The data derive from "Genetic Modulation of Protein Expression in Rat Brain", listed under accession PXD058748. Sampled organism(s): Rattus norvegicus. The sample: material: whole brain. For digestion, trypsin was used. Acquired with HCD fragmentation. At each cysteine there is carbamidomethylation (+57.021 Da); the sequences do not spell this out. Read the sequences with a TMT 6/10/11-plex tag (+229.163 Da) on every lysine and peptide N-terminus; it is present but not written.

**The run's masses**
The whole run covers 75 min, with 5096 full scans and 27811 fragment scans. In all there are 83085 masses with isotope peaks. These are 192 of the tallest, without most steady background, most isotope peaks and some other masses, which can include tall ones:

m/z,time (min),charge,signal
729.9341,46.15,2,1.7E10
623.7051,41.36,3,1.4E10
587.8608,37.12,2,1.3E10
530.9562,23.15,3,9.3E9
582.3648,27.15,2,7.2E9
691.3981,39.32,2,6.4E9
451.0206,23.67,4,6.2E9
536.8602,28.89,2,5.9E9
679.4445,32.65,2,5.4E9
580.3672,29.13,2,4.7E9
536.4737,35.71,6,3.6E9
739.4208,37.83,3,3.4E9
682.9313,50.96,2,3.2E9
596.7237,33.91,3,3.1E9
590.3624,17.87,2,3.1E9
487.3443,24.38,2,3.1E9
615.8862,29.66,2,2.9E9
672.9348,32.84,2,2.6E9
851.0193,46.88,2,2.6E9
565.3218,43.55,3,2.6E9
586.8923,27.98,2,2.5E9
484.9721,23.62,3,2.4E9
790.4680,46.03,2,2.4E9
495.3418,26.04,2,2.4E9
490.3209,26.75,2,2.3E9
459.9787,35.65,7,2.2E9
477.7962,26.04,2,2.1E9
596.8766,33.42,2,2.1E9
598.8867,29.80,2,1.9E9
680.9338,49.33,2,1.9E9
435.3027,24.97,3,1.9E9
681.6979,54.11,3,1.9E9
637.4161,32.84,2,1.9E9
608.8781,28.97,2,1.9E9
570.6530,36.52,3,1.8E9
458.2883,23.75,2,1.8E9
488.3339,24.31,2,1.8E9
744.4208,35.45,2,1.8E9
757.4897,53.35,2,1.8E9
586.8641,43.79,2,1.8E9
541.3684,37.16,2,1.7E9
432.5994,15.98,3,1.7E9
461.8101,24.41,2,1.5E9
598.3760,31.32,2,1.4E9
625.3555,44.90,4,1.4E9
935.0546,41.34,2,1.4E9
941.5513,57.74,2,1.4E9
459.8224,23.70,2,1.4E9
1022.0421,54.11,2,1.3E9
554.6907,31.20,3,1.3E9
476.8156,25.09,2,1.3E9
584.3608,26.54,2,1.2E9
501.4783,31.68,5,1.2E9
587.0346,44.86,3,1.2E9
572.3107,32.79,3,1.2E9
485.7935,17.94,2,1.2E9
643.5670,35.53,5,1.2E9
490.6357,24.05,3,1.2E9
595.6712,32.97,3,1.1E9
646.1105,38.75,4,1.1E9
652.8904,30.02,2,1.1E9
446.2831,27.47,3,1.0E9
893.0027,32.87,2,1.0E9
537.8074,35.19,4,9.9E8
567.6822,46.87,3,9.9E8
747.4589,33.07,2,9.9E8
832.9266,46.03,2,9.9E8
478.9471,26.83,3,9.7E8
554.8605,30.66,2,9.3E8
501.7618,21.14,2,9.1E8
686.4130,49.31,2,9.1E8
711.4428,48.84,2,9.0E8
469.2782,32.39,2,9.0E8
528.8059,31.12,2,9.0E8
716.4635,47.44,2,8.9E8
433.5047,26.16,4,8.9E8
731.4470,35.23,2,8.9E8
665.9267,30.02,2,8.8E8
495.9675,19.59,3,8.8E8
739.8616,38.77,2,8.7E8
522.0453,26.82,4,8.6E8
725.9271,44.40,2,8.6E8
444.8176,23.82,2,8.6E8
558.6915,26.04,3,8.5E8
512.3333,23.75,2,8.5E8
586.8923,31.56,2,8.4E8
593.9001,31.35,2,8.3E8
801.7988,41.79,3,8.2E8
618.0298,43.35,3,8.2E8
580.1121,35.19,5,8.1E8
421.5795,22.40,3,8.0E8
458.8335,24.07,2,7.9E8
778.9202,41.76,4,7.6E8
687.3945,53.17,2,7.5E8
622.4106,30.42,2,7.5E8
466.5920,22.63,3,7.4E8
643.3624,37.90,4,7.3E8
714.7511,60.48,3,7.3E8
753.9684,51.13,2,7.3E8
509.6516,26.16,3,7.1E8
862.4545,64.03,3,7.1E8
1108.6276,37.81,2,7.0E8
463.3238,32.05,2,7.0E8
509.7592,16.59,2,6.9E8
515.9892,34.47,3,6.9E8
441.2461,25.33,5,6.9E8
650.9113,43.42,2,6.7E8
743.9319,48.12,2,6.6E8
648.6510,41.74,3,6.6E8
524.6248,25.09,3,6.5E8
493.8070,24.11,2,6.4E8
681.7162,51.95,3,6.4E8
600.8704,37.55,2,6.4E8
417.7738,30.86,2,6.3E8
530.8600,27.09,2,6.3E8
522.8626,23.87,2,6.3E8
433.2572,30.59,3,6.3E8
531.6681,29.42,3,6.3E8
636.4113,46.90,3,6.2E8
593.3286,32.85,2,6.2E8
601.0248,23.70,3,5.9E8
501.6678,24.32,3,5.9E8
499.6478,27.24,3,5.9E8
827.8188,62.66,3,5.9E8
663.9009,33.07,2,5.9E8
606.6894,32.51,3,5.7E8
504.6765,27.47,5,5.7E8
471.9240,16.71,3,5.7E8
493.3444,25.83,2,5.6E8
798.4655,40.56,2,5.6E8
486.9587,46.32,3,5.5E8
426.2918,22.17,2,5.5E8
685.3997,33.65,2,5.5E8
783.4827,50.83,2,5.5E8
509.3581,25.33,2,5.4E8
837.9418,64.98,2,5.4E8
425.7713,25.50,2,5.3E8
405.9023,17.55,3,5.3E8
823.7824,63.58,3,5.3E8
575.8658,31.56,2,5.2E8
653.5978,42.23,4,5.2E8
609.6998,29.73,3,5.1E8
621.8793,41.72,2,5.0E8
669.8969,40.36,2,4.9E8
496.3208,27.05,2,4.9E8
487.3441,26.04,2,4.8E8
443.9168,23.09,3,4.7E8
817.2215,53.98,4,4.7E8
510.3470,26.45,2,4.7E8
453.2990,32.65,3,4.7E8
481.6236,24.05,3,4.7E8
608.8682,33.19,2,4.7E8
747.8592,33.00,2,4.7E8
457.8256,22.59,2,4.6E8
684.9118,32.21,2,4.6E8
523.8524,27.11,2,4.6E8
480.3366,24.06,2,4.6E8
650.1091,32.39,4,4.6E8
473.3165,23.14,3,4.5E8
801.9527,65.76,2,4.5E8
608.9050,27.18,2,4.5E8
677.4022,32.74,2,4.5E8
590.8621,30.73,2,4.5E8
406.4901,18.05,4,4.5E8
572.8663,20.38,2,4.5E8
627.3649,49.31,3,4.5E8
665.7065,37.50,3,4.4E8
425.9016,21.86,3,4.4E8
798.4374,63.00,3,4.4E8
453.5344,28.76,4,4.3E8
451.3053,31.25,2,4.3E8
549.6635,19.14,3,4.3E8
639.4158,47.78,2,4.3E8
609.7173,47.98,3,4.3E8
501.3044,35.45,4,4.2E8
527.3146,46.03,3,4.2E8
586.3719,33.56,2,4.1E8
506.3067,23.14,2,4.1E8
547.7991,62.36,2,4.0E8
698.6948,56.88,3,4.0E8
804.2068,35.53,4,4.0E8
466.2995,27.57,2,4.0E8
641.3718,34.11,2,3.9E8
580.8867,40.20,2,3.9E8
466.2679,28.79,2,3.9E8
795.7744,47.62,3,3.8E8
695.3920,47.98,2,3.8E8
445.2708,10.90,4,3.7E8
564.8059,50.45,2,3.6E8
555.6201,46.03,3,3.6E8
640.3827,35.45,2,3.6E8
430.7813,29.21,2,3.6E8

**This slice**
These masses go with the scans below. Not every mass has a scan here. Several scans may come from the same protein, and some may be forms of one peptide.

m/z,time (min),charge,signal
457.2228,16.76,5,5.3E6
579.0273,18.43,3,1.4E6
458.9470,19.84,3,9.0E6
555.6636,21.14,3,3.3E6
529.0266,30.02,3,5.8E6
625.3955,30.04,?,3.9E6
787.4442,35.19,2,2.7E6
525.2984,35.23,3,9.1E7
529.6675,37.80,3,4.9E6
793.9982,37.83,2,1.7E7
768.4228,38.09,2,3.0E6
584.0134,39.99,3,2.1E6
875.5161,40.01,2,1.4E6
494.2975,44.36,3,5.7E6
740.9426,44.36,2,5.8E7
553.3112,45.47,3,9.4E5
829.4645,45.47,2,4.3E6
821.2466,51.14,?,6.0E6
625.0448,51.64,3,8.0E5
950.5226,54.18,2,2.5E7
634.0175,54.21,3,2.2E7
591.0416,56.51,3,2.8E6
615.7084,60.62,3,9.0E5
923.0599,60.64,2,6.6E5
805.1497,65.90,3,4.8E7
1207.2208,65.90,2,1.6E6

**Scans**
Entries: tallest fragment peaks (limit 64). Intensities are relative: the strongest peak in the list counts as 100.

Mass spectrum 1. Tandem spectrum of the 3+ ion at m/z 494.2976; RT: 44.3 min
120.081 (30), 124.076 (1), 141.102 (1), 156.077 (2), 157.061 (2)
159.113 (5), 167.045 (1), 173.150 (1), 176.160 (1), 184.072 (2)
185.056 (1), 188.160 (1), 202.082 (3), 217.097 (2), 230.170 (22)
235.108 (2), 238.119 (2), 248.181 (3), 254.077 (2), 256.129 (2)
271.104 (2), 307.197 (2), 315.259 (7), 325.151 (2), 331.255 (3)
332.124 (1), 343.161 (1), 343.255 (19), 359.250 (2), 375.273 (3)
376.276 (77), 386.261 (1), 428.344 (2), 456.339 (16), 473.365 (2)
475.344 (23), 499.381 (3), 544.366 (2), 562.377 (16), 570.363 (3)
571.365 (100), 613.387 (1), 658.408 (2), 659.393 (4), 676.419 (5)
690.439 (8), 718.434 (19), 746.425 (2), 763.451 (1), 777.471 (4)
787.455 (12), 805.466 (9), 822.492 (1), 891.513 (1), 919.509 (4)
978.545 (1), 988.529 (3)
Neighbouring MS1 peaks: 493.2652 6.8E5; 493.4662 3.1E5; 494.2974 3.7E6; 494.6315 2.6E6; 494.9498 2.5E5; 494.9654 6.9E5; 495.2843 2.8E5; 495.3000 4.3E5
Peptide: LLDFSNSVK
ID confidence: 0.99
Peak assignments:
y1 376.276
y2 475.344
y3 562.377
y4 676.419
y5 763.451
b1 343.255
b2 456.339
b3 571.365
b4 718.434
b5 805.466
b6 919.509
y1-NH3 359.250
y3-H2O 544.366
y4-H2O 658.408
y4-NH3 659.393
y5-NH3 746.425
b5-H2O 787.455
b7-H2O 988.529
a1 315.259
a2 428.344
a4 690.439
a5 777.471
a6 891.513
int. SN-H2O 184.072
int. SN 202.082
int. FS-H2O 217.097
int. FS 235.108
imm. F 120.081
whole tag 230.170

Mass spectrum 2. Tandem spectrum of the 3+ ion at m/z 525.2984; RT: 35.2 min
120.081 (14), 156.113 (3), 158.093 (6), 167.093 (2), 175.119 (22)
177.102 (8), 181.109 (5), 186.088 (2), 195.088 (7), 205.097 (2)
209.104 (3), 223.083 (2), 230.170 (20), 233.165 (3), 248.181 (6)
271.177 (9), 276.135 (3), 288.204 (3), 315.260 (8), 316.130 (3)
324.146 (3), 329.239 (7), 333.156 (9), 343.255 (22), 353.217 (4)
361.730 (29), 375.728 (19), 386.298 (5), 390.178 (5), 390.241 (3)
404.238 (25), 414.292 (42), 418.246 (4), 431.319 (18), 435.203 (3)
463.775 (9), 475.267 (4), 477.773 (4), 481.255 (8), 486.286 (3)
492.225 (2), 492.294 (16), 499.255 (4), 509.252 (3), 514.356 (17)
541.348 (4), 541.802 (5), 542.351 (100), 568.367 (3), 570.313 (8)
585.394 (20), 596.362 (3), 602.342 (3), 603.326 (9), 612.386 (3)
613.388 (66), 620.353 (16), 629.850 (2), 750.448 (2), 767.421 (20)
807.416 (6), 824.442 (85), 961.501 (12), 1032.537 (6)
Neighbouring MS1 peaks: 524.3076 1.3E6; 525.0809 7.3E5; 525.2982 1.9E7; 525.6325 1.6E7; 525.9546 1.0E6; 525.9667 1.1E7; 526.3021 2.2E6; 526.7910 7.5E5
Peptide: LAQAHGFQGFLR
ID confidence: 0.99
Peak assignments:
y1 175.119
y2 288.204
y4 492.294
y5 620.353
y6 767.421
y7 824.442
y8 961.501
y8++ 481.255
y9 1032.537
b1 343.255
b2 414.292
b3 542.351
b4 613.388
b5 750.448
b5++ 375.728
b6++ 404.238
b7++ 477.773
b8++ 541.802
b9++ 570.313
y1-NH3 158.093
y2-NH3 271.177
y3-NH3 418.246
y4-NH3 475.267
y5-NH3 603.326
y7-NH3 807.416
b4-NH3 596.362
a1 315.260
a2 386.298
a3 514.356
a4 585.394
int. HG-CO 167.093
int. GF-CO 177.102
int. AH-CO 181.109
int. QG 186.088
int. HG 195.088
int. GF 205.097
int. AH 209.104
int. FQ 276.135
int. GFQ 333.156
int. GFQG 390.178
imm. F 120.081
whole tag 230.170

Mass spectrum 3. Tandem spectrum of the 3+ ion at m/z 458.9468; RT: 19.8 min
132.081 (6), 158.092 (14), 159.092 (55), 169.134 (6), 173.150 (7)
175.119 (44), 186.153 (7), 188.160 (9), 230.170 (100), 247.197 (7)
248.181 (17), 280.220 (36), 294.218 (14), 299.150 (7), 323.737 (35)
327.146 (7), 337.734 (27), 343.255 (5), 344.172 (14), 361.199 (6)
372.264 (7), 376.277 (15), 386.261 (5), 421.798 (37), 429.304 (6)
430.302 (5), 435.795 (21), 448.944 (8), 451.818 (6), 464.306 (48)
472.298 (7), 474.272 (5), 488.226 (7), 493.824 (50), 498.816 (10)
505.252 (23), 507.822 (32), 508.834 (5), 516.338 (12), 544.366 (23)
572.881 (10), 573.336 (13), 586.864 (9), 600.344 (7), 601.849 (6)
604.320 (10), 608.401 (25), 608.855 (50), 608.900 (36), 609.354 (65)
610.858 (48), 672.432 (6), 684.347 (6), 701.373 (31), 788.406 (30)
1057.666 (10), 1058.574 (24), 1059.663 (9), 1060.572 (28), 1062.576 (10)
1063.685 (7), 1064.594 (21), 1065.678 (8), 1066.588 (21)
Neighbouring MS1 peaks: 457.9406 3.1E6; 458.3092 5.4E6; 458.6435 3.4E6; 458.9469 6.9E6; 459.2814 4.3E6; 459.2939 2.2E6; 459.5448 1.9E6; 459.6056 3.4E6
Peptide: KSPVGSWR
ID confidence: 0.99
Peak assignments:
y1 175.119
y2 361.199
y4 505.252
y5 604.320
y6 701.373
y7 788.406
b1++ 294.218
b2++ 337.734
b3++ 386.261
b4++ 435.795
b5++ 464.306
b6++ 507.822
y1-NH3 158.092
y2-NH3 344.172
y4-NH3 488.226
y6-NH3 684.347
b6-H2O++ 498.816
imm. W 159.092
whole tag 230.170

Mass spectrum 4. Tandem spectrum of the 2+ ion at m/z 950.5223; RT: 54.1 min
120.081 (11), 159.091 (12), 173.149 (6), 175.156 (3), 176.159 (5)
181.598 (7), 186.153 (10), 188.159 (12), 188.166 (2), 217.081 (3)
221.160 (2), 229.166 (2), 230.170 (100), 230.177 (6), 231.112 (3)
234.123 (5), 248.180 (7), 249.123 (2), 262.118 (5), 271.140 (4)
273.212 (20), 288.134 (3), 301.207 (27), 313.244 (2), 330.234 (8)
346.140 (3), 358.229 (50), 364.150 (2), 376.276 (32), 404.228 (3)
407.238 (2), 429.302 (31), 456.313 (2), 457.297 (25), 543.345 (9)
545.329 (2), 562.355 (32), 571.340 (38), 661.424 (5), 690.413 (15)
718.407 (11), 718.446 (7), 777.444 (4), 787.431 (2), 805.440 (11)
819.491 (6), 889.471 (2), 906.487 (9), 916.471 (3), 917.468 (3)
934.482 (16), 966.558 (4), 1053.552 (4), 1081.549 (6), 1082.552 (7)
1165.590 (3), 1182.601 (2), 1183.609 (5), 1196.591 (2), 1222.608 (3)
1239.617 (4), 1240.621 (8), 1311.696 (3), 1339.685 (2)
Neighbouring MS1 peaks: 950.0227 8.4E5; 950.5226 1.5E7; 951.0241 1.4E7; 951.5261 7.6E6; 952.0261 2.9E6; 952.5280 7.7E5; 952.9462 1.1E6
Peptide: AGVNFSEFTGVWK
ID confidence: 0.99
Peak assignments:
y1 376.276
y2 562.355
y3 661.424
y4 718.446
y5 819.491
y6 966.558
b1 301.207
b2 358.229
b3 457.297
b4 571.340
b5 718.407
b6 805.440
b7 934.482
b8 1081.549
b9 1182.601
b10 1239.617
y2-NH3 545.329
y9-H2O 1311.696
b6-H2O 787.431
b7-H2O 916.471
a1 273.212
a2 330.234
a3 429.302
a4 543.345
a5 690.413
a6 777.444
a7 906.487
a8 1053.552
int. SE 217.081
int. FT-H2O 231.112
int. NF-CO 234.123
int. FT 249.123
int. NF 262.118
int. GVN 271.140
int. FSE-H2O 346.140
int. FSE 364.150
imm. F 120.081
imm. W 159.091
whole tag 230.170
b7-H2O isotope 917.468
b8 isotope 1082.552

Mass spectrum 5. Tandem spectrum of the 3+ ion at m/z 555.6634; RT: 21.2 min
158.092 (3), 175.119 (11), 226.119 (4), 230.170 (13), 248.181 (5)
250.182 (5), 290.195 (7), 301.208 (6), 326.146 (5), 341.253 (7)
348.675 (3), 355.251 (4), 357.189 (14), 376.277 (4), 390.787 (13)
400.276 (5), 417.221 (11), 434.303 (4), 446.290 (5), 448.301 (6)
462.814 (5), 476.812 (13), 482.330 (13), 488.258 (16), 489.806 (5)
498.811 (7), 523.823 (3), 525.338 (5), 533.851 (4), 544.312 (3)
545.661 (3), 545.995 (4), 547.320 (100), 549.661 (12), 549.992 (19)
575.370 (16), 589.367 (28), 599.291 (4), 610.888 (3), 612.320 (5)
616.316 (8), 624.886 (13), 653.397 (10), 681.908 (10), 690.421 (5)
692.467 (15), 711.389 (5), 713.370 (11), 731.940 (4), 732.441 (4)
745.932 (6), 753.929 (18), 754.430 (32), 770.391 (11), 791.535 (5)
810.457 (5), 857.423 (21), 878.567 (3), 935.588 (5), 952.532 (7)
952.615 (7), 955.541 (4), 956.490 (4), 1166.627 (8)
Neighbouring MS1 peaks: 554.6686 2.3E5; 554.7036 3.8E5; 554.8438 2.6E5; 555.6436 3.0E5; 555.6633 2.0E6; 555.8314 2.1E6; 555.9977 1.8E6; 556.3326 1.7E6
Peptide: LRPLVSGPQAGGQR
ID confidence: 0.99
Peak assignments:
y1 175.119
y4 417.221
y5 488.258
y6 616.316
y7 713.370
y7++ 357.189
y8 770.391
y9 857.423
y10 956.490
y12 1166.627
b2++ 250.182
b4++ 355.251
b6++ 448.301
b7 952.615
b7++ 476.812
b8++ 525.338
b9++ 589.367
b10++ 624.886
b11++ 653.397
b12++ 681.908
b13++ 745.932
y1-NH3 158.092
y6-NH3 599.291
y7-NH3++ 348.675
b2-NH3 482.330
b3-NH3++ 290.195
b4-NH3 692.467
b5-NH3 791.535
b6-NH3 878.567
b7-NH3 935.588
p-H2O+++ 549.661
p-NH3+++ 549.992
int. PQ 226.119
whole tag 230.170

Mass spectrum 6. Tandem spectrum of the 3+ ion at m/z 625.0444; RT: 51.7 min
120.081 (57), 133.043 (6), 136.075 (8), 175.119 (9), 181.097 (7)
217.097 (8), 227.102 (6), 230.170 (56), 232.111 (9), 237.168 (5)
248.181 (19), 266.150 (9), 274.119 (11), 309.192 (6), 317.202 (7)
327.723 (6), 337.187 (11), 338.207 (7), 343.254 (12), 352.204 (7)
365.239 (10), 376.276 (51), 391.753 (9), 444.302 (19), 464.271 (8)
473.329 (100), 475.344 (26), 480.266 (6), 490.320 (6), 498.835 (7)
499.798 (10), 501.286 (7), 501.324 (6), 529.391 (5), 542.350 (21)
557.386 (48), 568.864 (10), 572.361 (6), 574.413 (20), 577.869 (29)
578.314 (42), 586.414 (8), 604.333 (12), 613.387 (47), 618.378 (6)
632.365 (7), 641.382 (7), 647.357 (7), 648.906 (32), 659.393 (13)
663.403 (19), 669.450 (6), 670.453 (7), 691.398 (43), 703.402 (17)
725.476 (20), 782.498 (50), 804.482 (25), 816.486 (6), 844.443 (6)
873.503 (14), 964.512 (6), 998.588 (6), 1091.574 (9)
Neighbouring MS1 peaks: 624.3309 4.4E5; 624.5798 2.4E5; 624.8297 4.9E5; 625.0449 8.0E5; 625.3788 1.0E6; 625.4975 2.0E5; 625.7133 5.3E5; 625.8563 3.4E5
Peptide: LTLPAGFSAAEIPK
ID confidence: 0.99
Peak assignments:
y1 376.276
y2 473.329
y2++ 237.168
y3 586.414
b1 343.254
b2 444.302
b3 557.386
b5 725.476
b6 782.498
y7-NH3++ 464.271
b8-H2O 998.588
a3 529.391
imm. F 120.081
whole tag 230.170

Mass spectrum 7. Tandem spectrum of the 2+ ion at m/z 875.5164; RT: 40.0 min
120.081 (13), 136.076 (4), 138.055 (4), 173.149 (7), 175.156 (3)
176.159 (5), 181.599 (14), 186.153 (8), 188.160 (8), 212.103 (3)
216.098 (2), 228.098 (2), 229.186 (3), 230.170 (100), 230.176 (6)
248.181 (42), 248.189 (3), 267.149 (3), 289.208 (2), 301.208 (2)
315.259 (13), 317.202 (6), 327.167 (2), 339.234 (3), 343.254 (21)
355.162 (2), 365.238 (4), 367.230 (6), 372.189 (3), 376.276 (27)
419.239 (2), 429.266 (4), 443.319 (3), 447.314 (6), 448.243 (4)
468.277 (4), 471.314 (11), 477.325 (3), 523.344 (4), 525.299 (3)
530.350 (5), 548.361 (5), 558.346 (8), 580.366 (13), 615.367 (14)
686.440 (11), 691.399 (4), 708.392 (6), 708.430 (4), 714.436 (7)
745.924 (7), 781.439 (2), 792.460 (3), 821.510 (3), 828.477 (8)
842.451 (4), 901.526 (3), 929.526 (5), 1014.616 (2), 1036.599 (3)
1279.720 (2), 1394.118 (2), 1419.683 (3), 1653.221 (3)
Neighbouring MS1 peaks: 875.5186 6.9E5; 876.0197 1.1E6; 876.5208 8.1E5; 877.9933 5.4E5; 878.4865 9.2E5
Peptide: LQSGVNTLQGFK
ID confidence: 0.99
Peak assignments:
y1 376.276
y2 523.344
y3 580.366
y4 708.430
y5 821.510
y7 1036.599
y10 1279.720
b1 343.254
b2 471.314
b3 558.346
b4 615.367
b5 714.436
b6 828.477
b7 929.526
y4-NH3 691.399
a1 315.259
a2 443.319
a3 530.350
a5 686.440
a7 901.526
int. QSGV 372.189
imm. F 120.081
whole tag 230.170

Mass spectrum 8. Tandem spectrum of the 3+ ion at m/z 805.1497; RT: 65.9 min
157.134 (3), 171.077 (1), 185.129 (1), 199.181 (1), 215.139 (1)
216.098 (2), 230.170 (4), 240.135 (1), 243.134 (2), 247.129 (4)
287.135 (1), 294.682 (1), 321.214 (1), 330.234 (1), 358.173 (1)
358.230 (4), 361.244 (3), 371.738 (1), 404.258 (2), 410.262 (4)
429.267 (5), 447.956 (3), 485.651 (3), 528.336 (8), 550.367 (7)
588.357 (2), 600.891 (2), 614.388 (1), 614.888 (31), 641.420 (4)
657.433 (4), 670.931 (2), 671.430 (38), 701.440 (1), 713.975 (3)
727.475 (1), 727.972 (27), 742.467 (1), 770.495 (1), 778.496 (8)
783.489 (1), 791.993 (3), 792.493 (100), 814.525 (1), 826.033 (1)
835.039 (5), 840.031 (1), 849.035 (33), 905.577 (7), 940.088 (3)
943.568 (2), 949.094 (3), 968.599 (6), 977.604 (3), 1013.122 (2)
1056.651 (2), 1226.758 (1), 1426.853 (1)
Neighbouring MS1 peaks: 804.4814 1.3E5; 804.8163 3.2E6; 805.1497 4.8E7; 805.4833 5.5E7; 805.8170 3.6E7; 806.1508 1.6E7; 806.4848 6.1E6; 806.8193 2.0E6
Peptide: QAVITKELIEIISGAAALD
ID confidence: 0.99
Peak assignments:
y2 247.129
b1 358.230
b2 429.267
b3 528.336
b4 641.420
b5 742.467
b6++ 550.367
b7++ 614.888
b8++ 671.430
b9++ 727.972
b10++ 792.493
b11++ 849.035
b12++ 905.577
b13++ 949.094
b14++ 977.604
b15++ 1013.122
b10-H2O++ 783.489
b11-H2O++ 840.031
b13-H2O++ 940.088
b14-H2O++ 968.599
a1 330.234
int. AL-CO 157.134
int. AL 185.129
int. IT 215.139
int. SGA 216.098
int. EL 243.134
int. SGAA 287.135
int. TKE 588.357
int. ITKE 701.440
whole tag 230.170

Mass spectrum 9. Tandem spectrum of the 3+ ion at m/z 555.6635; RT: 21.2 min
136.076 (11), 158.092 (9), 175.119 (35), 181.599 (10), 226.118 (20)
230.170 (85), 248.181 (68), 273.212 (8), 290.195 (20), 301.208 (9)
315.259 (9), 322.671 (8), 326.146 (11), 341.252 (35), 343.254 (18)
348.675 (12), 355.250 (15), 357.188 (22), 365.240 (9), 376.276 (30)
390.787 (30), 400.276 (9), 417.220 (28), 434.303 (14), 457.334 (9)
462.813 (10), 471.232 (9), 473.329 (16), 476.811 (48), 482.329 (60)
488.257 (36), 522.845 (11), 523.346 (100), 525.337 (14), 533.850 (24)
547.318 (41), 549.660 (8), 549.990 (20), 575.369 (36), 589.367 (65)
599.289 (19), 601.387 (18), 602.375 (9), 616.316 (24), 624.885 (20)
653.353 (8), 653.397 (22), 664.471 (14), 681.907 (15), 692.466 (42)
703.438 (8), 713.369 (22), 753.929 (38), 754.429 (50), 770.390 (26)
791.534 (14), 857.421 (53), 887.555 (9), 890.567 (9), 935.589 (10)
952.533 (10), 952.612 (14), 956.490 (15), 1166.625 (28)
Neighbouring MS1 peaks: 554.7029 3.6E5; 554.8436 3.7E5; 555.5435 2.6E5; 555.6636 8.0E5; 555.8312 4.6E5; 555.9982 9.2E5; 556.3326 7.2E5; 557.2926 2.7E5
The same precursor as scan 5 and at about the same time. Recurring here: that scan's y5, y6, y7, y7++, y8, y9, y10 and y12.
Peptide: LRPLVSGPQAGGQR
ID confidence: 0.99
Peak assignments:
y1 175.119
y4 417.220
y5 488.257
y6 616.316
y7 713.369
y7++ 357.188
y8 770.390
y9 857.421
y10 956.490
y12 1166.625
b1 343.254
b4++ 355.250
b7 952.612
b7++ 476.811
b8++ 525.337
b9++ 589.367
b10++ 624.885
b11++ 653.397
b12++ 681.907
y1-NH3 158.092
y5-NH3 471.232
y6-NH3 599.289
y7-NH3++ 348.675
y13-NH3++ 653.353
b2-NH3 482.329
b3-NH3++ 290.195
b4-NH3 692.466
b5-NH3 791.534
b7-NH3 935.589
a1 315.259
p-H2O+++ 549.660
p-NH3+++ 549.990
int. PQ 226.118
whole tag 230.170

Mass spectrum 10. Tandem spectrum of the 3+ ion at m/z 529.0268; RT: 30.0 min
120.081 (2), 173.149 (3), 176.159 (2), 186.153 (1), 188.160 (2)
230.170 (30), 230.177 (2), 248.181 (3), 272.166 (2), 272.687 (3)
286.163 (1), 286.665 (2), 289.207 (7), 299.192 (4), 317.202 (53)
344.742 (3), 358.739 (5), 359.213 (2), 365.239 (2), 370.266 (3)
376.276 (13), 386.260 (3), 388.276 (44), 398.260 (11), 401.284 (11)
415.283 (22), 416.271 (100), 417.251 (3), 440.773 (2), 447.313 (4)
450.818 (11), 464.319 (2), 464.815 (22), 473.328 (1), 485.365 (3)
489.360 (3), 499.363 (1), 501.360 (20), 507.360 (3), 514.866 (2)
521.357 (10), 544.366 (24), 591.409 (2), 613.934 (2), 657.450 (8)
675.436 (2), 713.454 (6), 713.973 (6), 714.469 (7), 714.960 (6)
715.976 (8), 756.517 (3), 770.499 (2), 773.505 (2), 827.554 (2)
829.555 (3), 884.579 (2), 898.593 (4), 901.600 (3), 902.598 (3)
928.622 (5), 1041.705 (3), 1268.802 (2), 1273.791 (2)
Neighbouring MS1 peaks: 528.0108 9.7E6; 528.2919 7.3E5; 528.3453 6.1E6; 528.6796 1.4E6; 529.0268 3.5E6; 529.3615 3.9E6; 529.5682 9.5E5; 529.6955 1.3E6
Peptide: EKLVLPAK
ID confidence: 0.99
Peak assignments:
y1 376.276
y2 447.313
y3 544.366
y3++ 272.687
y4 657.450
y5 756.517
y7++ 613.934
b1 359.213
b2++ 358.739
b3 829.555
b3++ 415.283
b4 928.622
b4++ 464.815
b5 1041.705
b5++ 521.357
whole tag 230.170

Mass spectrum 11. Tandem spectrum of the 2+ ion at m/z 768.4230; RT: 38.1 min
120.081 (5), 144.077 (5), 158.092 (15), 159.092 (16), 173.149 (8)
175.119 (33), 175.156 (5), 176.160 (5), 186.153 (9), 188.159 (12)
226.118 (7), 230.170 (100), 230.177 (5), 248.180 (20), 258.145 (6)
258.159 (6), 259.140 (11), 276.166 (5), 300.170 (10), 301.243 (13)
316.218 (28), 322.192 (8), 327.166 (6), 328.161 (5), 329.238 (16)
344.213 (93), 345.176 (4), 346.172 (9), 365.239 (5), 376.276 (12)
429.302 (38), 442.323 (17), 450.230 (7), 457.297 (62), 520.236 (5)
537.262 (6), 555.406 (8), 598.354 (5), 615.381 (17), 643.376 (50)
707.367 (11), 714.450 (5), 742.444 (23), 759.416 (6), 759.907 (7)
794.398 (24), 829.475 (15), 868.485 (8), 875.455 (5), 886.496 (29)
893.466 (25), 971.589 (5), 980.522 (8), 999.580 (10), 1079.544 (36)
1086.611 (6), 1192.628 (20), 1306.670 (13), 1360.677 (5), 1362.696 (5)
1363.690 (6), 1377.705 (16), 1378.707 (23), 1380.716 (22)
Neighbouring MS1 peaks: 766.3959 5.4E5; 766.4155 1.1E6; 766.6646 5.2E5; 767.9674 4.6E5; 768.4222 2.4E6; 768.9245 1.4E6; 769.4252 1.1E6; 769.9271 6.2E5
Peptide: NLWVSGLSSSTR
ID confidence: 0.99
Peak assignments:
y1 175.119
y2 276.166
y4 450.230
y5 537.262
y7 707.367
y8 794.398
y9 893.466
y10 1079.544
y11 1192.628
b1 344.213
b2 457.297
b3 643.376
b4 742.444
b5 829.475
b6 886.496
b7 999.580
b8 1086.611
y1-NH3 158.092
y2-NH3 259.140
y3-NH3 346.172
y5-NH3 520.236
y9-H2O 875.455
b6-H2O 868.485
a1 316.218
a2 429.302
a3 615.381
a4 714.450
a7 971.589
p-H2O++ 759.416
p-NH3++ 759.907
int. SGL 258.145
int. LW 300.170
int. SGLS 345.176
imm. W 159.092
whole tag 230.170

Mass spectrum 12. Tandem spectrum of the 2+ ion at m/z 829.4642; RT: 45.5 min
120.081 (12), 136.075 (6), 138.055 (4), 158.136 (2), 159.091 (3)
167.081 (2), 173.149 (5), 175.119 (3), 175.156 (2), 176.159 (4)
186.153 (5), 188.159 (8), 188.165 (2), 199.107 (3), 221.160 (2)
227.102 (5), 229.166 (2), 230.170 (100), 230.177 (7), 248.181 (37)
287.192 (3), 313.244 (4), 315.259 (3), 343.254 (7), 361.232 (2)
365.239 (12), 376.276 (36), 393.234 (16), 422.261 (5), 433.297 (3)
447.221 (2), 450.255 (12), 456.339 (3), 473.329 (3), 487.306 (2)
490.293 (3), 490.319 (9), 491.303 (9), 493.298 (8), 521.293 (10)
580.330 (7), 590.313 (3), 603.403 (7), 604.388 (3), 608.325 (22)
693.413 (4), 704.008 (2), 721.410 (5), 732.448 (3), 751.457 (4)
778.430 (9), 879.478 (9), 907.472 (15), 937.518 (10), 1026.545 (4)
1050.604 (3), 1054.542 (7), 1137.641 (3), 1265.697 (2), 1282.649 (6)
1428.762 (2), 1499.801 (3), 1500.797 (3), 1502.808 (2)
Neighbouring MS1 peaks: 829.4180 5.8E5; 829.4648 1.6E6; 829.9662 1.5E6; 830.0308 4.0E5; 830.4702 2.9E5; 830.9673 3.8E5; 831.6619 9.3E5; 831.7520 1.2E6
Peptide: YGASIGEFIDK
ID confidence: 0.99
Peak assignments:
y1 376.276
y2 491.303
y3 604.388
y4 751.457
y6 937.518
y7 1050.604
y8 1137.641
y10 1265.697
b1 393.234
b2 450.255
b3 521.293
b4 608.325
b5 721.410
b6 778.430
b7 907.472
b8 1054.542
b10 1282.649
b4-H2O 590.313
a1 365.239
a2 422.261
a3 493.298
a4 580.330
a5 693.413
a7 879.478
a8 1026.545
int. IGEF 447.221
imm. F 120.081
imm. Y 136.075
whole tag 230.170

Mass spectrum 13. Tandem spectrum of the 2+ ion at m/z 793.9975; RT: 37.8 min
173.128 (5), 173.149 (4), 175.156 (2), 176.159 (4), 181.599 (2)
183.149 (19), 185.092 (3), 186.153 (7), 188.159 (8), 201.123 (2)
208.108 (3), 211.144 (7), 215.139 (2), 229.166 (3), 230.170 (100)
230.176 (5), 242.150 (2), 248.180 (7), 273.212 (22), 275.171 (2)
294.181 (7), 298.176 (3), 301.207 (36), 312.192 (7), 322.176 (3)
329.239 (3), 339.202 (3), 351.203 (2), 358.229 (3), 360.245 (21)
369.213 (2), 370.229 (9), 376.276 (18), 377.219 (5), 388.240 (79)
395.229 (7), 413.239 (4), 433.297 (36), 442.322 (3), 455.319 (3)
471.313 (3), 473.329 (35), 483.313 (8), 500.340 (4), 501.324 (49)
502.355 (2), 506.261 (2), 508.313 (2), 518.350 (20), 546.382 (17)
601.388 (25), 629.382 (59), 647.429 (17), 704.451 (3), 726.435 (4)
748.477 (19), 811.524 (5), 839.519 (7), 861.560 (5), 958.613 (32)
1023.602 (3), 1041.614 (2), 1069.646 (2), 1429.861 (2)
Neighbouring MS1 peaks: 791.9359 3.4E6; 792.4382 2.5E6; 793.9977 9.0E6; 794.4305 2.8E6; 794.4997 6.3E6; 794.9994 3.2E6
Peptide: ASLQPITTLGK
ID confidence: 0.99
Peak assignments:
y1 376.276
y2 433.297
y3 546.382
y4 647.429
y5 748.477
y6 861.560
y7 958.613
b1 301.207
b2 388.240
b3 501.324
b4 629.382
b5 726.435
b6 839.519
b8 1041.614
y8-NH3 1069.646
b2-H2O 370.229
b3-H2O 483.313
b8-H2O 1023.602
a1 273.212
a2 360.245
a3 473.329
a4 601.388
a6 811.524
int. SL-CO 173.128
int. PI-CO 183.149
int. SL 201.123
int. PI 211.144
int. IT 215.139
int. LQ 242.150
int. PIT-H2O 294.181
int. PIT 312.192
int. LQP 339.202
int. PITT 413.239
whole tag 230.170

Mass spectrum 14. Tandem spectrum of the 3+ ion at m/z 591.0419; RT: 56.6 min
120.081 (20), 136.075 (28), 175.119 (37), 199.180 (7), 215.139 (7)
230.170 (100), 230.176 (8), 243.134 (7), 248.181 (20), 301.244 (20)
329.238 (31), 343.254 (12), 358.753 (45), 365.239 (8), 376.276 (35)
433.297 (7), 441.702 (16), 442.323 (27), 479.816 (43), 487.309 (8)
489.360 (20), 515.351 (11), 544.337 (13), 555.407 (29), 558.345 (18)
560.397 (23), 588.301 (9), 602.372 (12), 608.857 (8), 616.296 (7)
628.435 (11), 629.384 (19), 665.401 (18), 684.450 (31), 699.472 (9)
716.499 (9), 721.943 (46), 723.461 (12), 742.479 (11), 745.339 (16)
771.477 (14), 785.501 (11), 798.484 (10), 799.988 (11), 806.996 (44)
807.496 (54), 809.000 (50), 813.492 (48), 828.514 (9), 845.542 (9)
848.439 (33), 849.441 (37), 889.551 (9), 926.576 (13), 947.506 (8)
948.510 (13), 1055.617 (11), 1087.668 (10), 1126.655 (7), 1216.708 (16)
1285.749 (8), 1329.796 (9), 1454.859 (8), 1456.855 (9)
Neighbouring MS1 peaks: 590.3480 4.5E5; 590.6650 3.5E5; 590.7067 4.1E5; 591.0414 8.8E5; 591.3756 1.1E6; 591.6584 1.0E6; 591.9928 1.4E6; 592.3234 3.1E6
Peptide: VLLEELEALKR
ID confidence: 0.99
Peak assignments:
y1 175.119
y4 716.499
y4++ 358.753
y5 845.542
y6++ 479.816
y7 1087.668
y7++ 544.337
y8 1216.708
y8++ 608.857
y9 1329.796
y9++ 665.401
y10++ 721.943
b1 329.238
b2 442.323
b3 555.407
b4 684.450
b5 813.492
b6 926.576
b7 1055.617
b8 1126.655
y2-NH3 515.351
y3-NH3 628.435
y4-NH3 699.472
y5-NH3 828.514
a1 301.244
a5 785.501
int. LE-CO 215.139
int. LE 243.134
whole tag 230.170

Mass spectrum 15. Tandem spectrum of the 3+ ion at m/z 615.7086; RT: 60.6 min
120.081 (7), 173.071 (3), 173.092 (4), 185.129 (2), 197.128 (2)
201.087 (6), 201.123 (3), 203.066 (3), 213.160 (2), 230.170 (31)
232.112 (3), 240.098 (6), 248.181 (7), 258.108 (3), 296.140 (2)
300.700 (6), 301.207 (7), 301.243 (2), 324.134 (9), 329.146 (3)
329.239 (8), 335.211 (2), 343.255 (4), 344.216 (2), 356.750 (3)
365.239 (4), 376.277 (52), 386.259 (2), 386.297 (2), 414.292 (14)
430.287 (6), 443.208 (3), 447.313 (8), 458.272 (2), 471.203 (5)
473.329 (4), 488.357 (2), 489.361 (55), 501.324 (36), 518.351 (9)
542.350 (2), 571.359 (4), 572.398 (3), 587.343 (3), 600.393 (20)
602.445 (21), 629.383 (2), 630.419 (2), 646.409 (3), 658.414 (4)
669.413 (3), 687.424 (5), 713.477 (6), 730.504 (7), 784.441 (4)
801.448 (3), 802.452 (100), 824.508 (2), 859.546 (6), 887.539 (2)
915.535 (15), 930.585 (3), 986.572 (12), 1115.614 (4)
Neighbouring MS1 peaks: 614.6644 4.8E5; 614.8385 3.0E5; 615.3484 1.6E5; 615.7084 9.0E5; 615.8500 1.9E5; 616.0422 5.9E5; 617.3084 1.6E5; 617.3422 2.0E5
Peptide: VTAVSDIAEQLLK
ID confidence: 0.99
Peak assignments:
y1 376.277
y2 489.361
y3 602.445
y4 730.504
y5 859.546
y6 930.585
b1 329.239
b2 430.287
b3 501.324
b4 600.393
b5 687.424
b6 802.452
b7 915.535
b8 986.572
b9 1115.614
y4-NH3 713.477
b5-H2O 669.413
b6-H2O 784.441
a1 301.243
a3 473.329
a4 572.398
a7 887.539
int. TA 173.092
int. IA 185.129
int. AE 201.087
int. SD 203.066
int. EQ-H2O 240.098
int. EQ 258.108
int. AEQ 329.146
whole tag 230.170

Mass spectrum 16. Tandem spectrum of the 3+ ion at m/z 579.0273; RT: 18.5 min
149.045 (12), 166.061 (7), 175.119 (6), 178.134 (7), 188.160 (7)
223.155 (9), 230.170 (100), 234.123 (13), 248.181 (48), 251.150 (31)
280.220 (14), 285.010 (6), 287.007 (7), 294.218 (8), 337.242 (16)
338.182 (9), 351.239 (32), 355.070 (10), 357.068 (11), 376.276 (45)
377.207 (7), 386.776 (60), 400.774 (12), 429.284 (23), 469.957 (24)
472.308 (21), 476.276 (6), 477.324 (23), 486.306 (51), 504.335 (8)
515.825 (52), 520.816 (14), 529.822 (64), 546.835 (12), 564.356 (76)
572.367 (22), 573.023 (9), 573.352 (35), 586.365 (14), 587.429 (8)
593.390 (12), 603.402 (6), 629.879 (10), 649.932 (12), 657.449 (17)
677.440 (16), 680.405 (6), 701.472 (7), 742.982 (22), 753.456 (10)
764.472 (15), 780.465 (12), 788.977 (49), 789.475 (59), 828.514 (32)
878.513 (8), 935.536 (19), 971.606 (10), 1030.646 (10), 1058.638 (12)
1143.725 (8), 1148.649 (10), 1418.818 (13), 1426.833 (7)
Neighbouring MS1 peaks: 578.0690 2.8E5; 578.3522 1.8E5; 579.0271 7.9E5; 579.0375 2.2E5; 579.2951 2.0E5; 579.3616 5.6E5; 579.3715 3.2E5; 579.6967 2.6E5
Peptide: KNVGNSISTK
ID confidence: 0.99
Peak assignments:
y1 376.276
y2 477.324
y3 564.356
y4 677.440
y5 764.472
y6 878.513
y7 935.536
y9 1148.649
b1 587.429
b1++ 294.218
b2 701.472
b2++ 351.239
b3++ 400.774
b4++ 429.284
b5 971.606
b5++ 486.306
b6 1058.638
b6++ 529.822
b7++ 586.365
b8++ 629.879
b9++ 680.405
b6-H2O++ 520.816
a6 1030.646
p-H2O+++ 573.023
p-NH3+++ 573.352
whole tag 230.170

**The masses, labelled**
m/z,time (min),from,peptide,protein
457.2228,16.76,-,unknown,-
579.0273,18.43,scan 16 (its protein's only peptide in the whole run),KNVGNSISTK,Epb42 (rests on one peptide)
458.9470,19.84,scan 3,KSPVGSWR,Arhgap32
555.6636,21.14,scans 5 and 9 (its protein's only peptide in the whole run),LRPLVSGPQAGGQR,Lmtk3 (rests on one peptide)
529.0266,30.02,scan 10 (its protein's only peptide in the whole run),EKLVLPAK,Ncam2 (rests on one peptide)
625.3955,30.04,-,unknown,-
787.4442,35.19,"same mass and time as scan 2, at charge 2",LAQAHGFQGFLR,Sptbn2
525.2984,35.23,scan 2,LAQAHGFQGFLR,Sptbn2
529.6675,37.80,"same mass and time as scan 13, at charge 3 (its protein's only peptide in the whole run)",ASLQPITTLGK,Ptk7 (rests on one peptide)
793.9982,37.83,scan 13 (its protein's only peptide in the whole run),ASLQPITTLGK,Ptk7 (rests on one peptide)
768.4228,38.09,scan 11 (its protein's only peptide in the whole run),NLWVSGLSSSTR,Safb2 (rests on one peptide)
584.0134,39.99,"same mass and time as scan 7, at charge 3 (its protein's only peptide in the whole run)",LQSGVNTLQGFK,Brd7 (rests on one peptide)
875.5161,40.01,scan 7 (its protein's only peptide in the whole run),LQSGVNTLQGFK,Brd7 (rests on one peptide)
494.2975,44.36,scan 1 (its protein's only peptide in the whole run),LLDFSNSVK,Pls3 (rests on one peptide)
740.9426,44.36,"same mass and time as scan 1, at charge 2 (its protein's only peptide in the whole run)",LLDFSNSVK,Pls3 (rests on one peptide)
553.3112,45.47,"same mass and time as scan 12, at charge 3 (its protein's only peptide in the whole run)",YGASIGEFIDK,Atp5pb (rests on one peptide)
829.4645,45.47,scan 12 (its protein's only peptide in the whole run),YGASIGEFIDK,Atp5pb (rests on one peptide)
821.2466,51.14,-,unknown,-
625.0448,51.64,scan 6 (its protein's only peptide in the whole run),LTLPAGFSAAEIPK,Prdm2 (rests on one peptide)
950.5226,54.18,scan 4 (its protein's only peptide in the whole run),AGVNFSEFTGVWK,Pdcd6 (rests on one peptide)
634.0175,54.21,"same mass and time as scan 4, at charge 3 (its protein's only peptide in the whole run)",AGVNFSEFTGVWK,Pdcd6 (rests on one peptide)
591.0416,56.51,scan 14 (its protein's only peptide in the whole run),VLLEELEALKR,Akap9 (rests on one peptide)
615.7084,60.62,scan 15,VTAVSDIAEQLLK,Sptbn2
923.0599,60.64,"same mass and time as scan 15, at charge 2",VTAVSDIAEQLLK,Sptbn2
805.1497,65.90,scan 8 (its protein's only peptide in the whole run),QAVITKELIEIISGAAALD,Atp5f1c (rests on one peptide)
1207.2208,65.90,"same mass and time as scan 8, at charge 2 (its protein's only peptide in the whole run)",QAVITKELIEIISGAAALD,Atp5f1c (rests on one peptide)

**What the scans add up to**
- Scans 2 and 15: 2 peptides of Spectrin beta chain, non-erythrocytic 2 (Sptbn2, Q9QWN8). These scans cover residues 908-920 and 1168-1179 of its 2388 residues.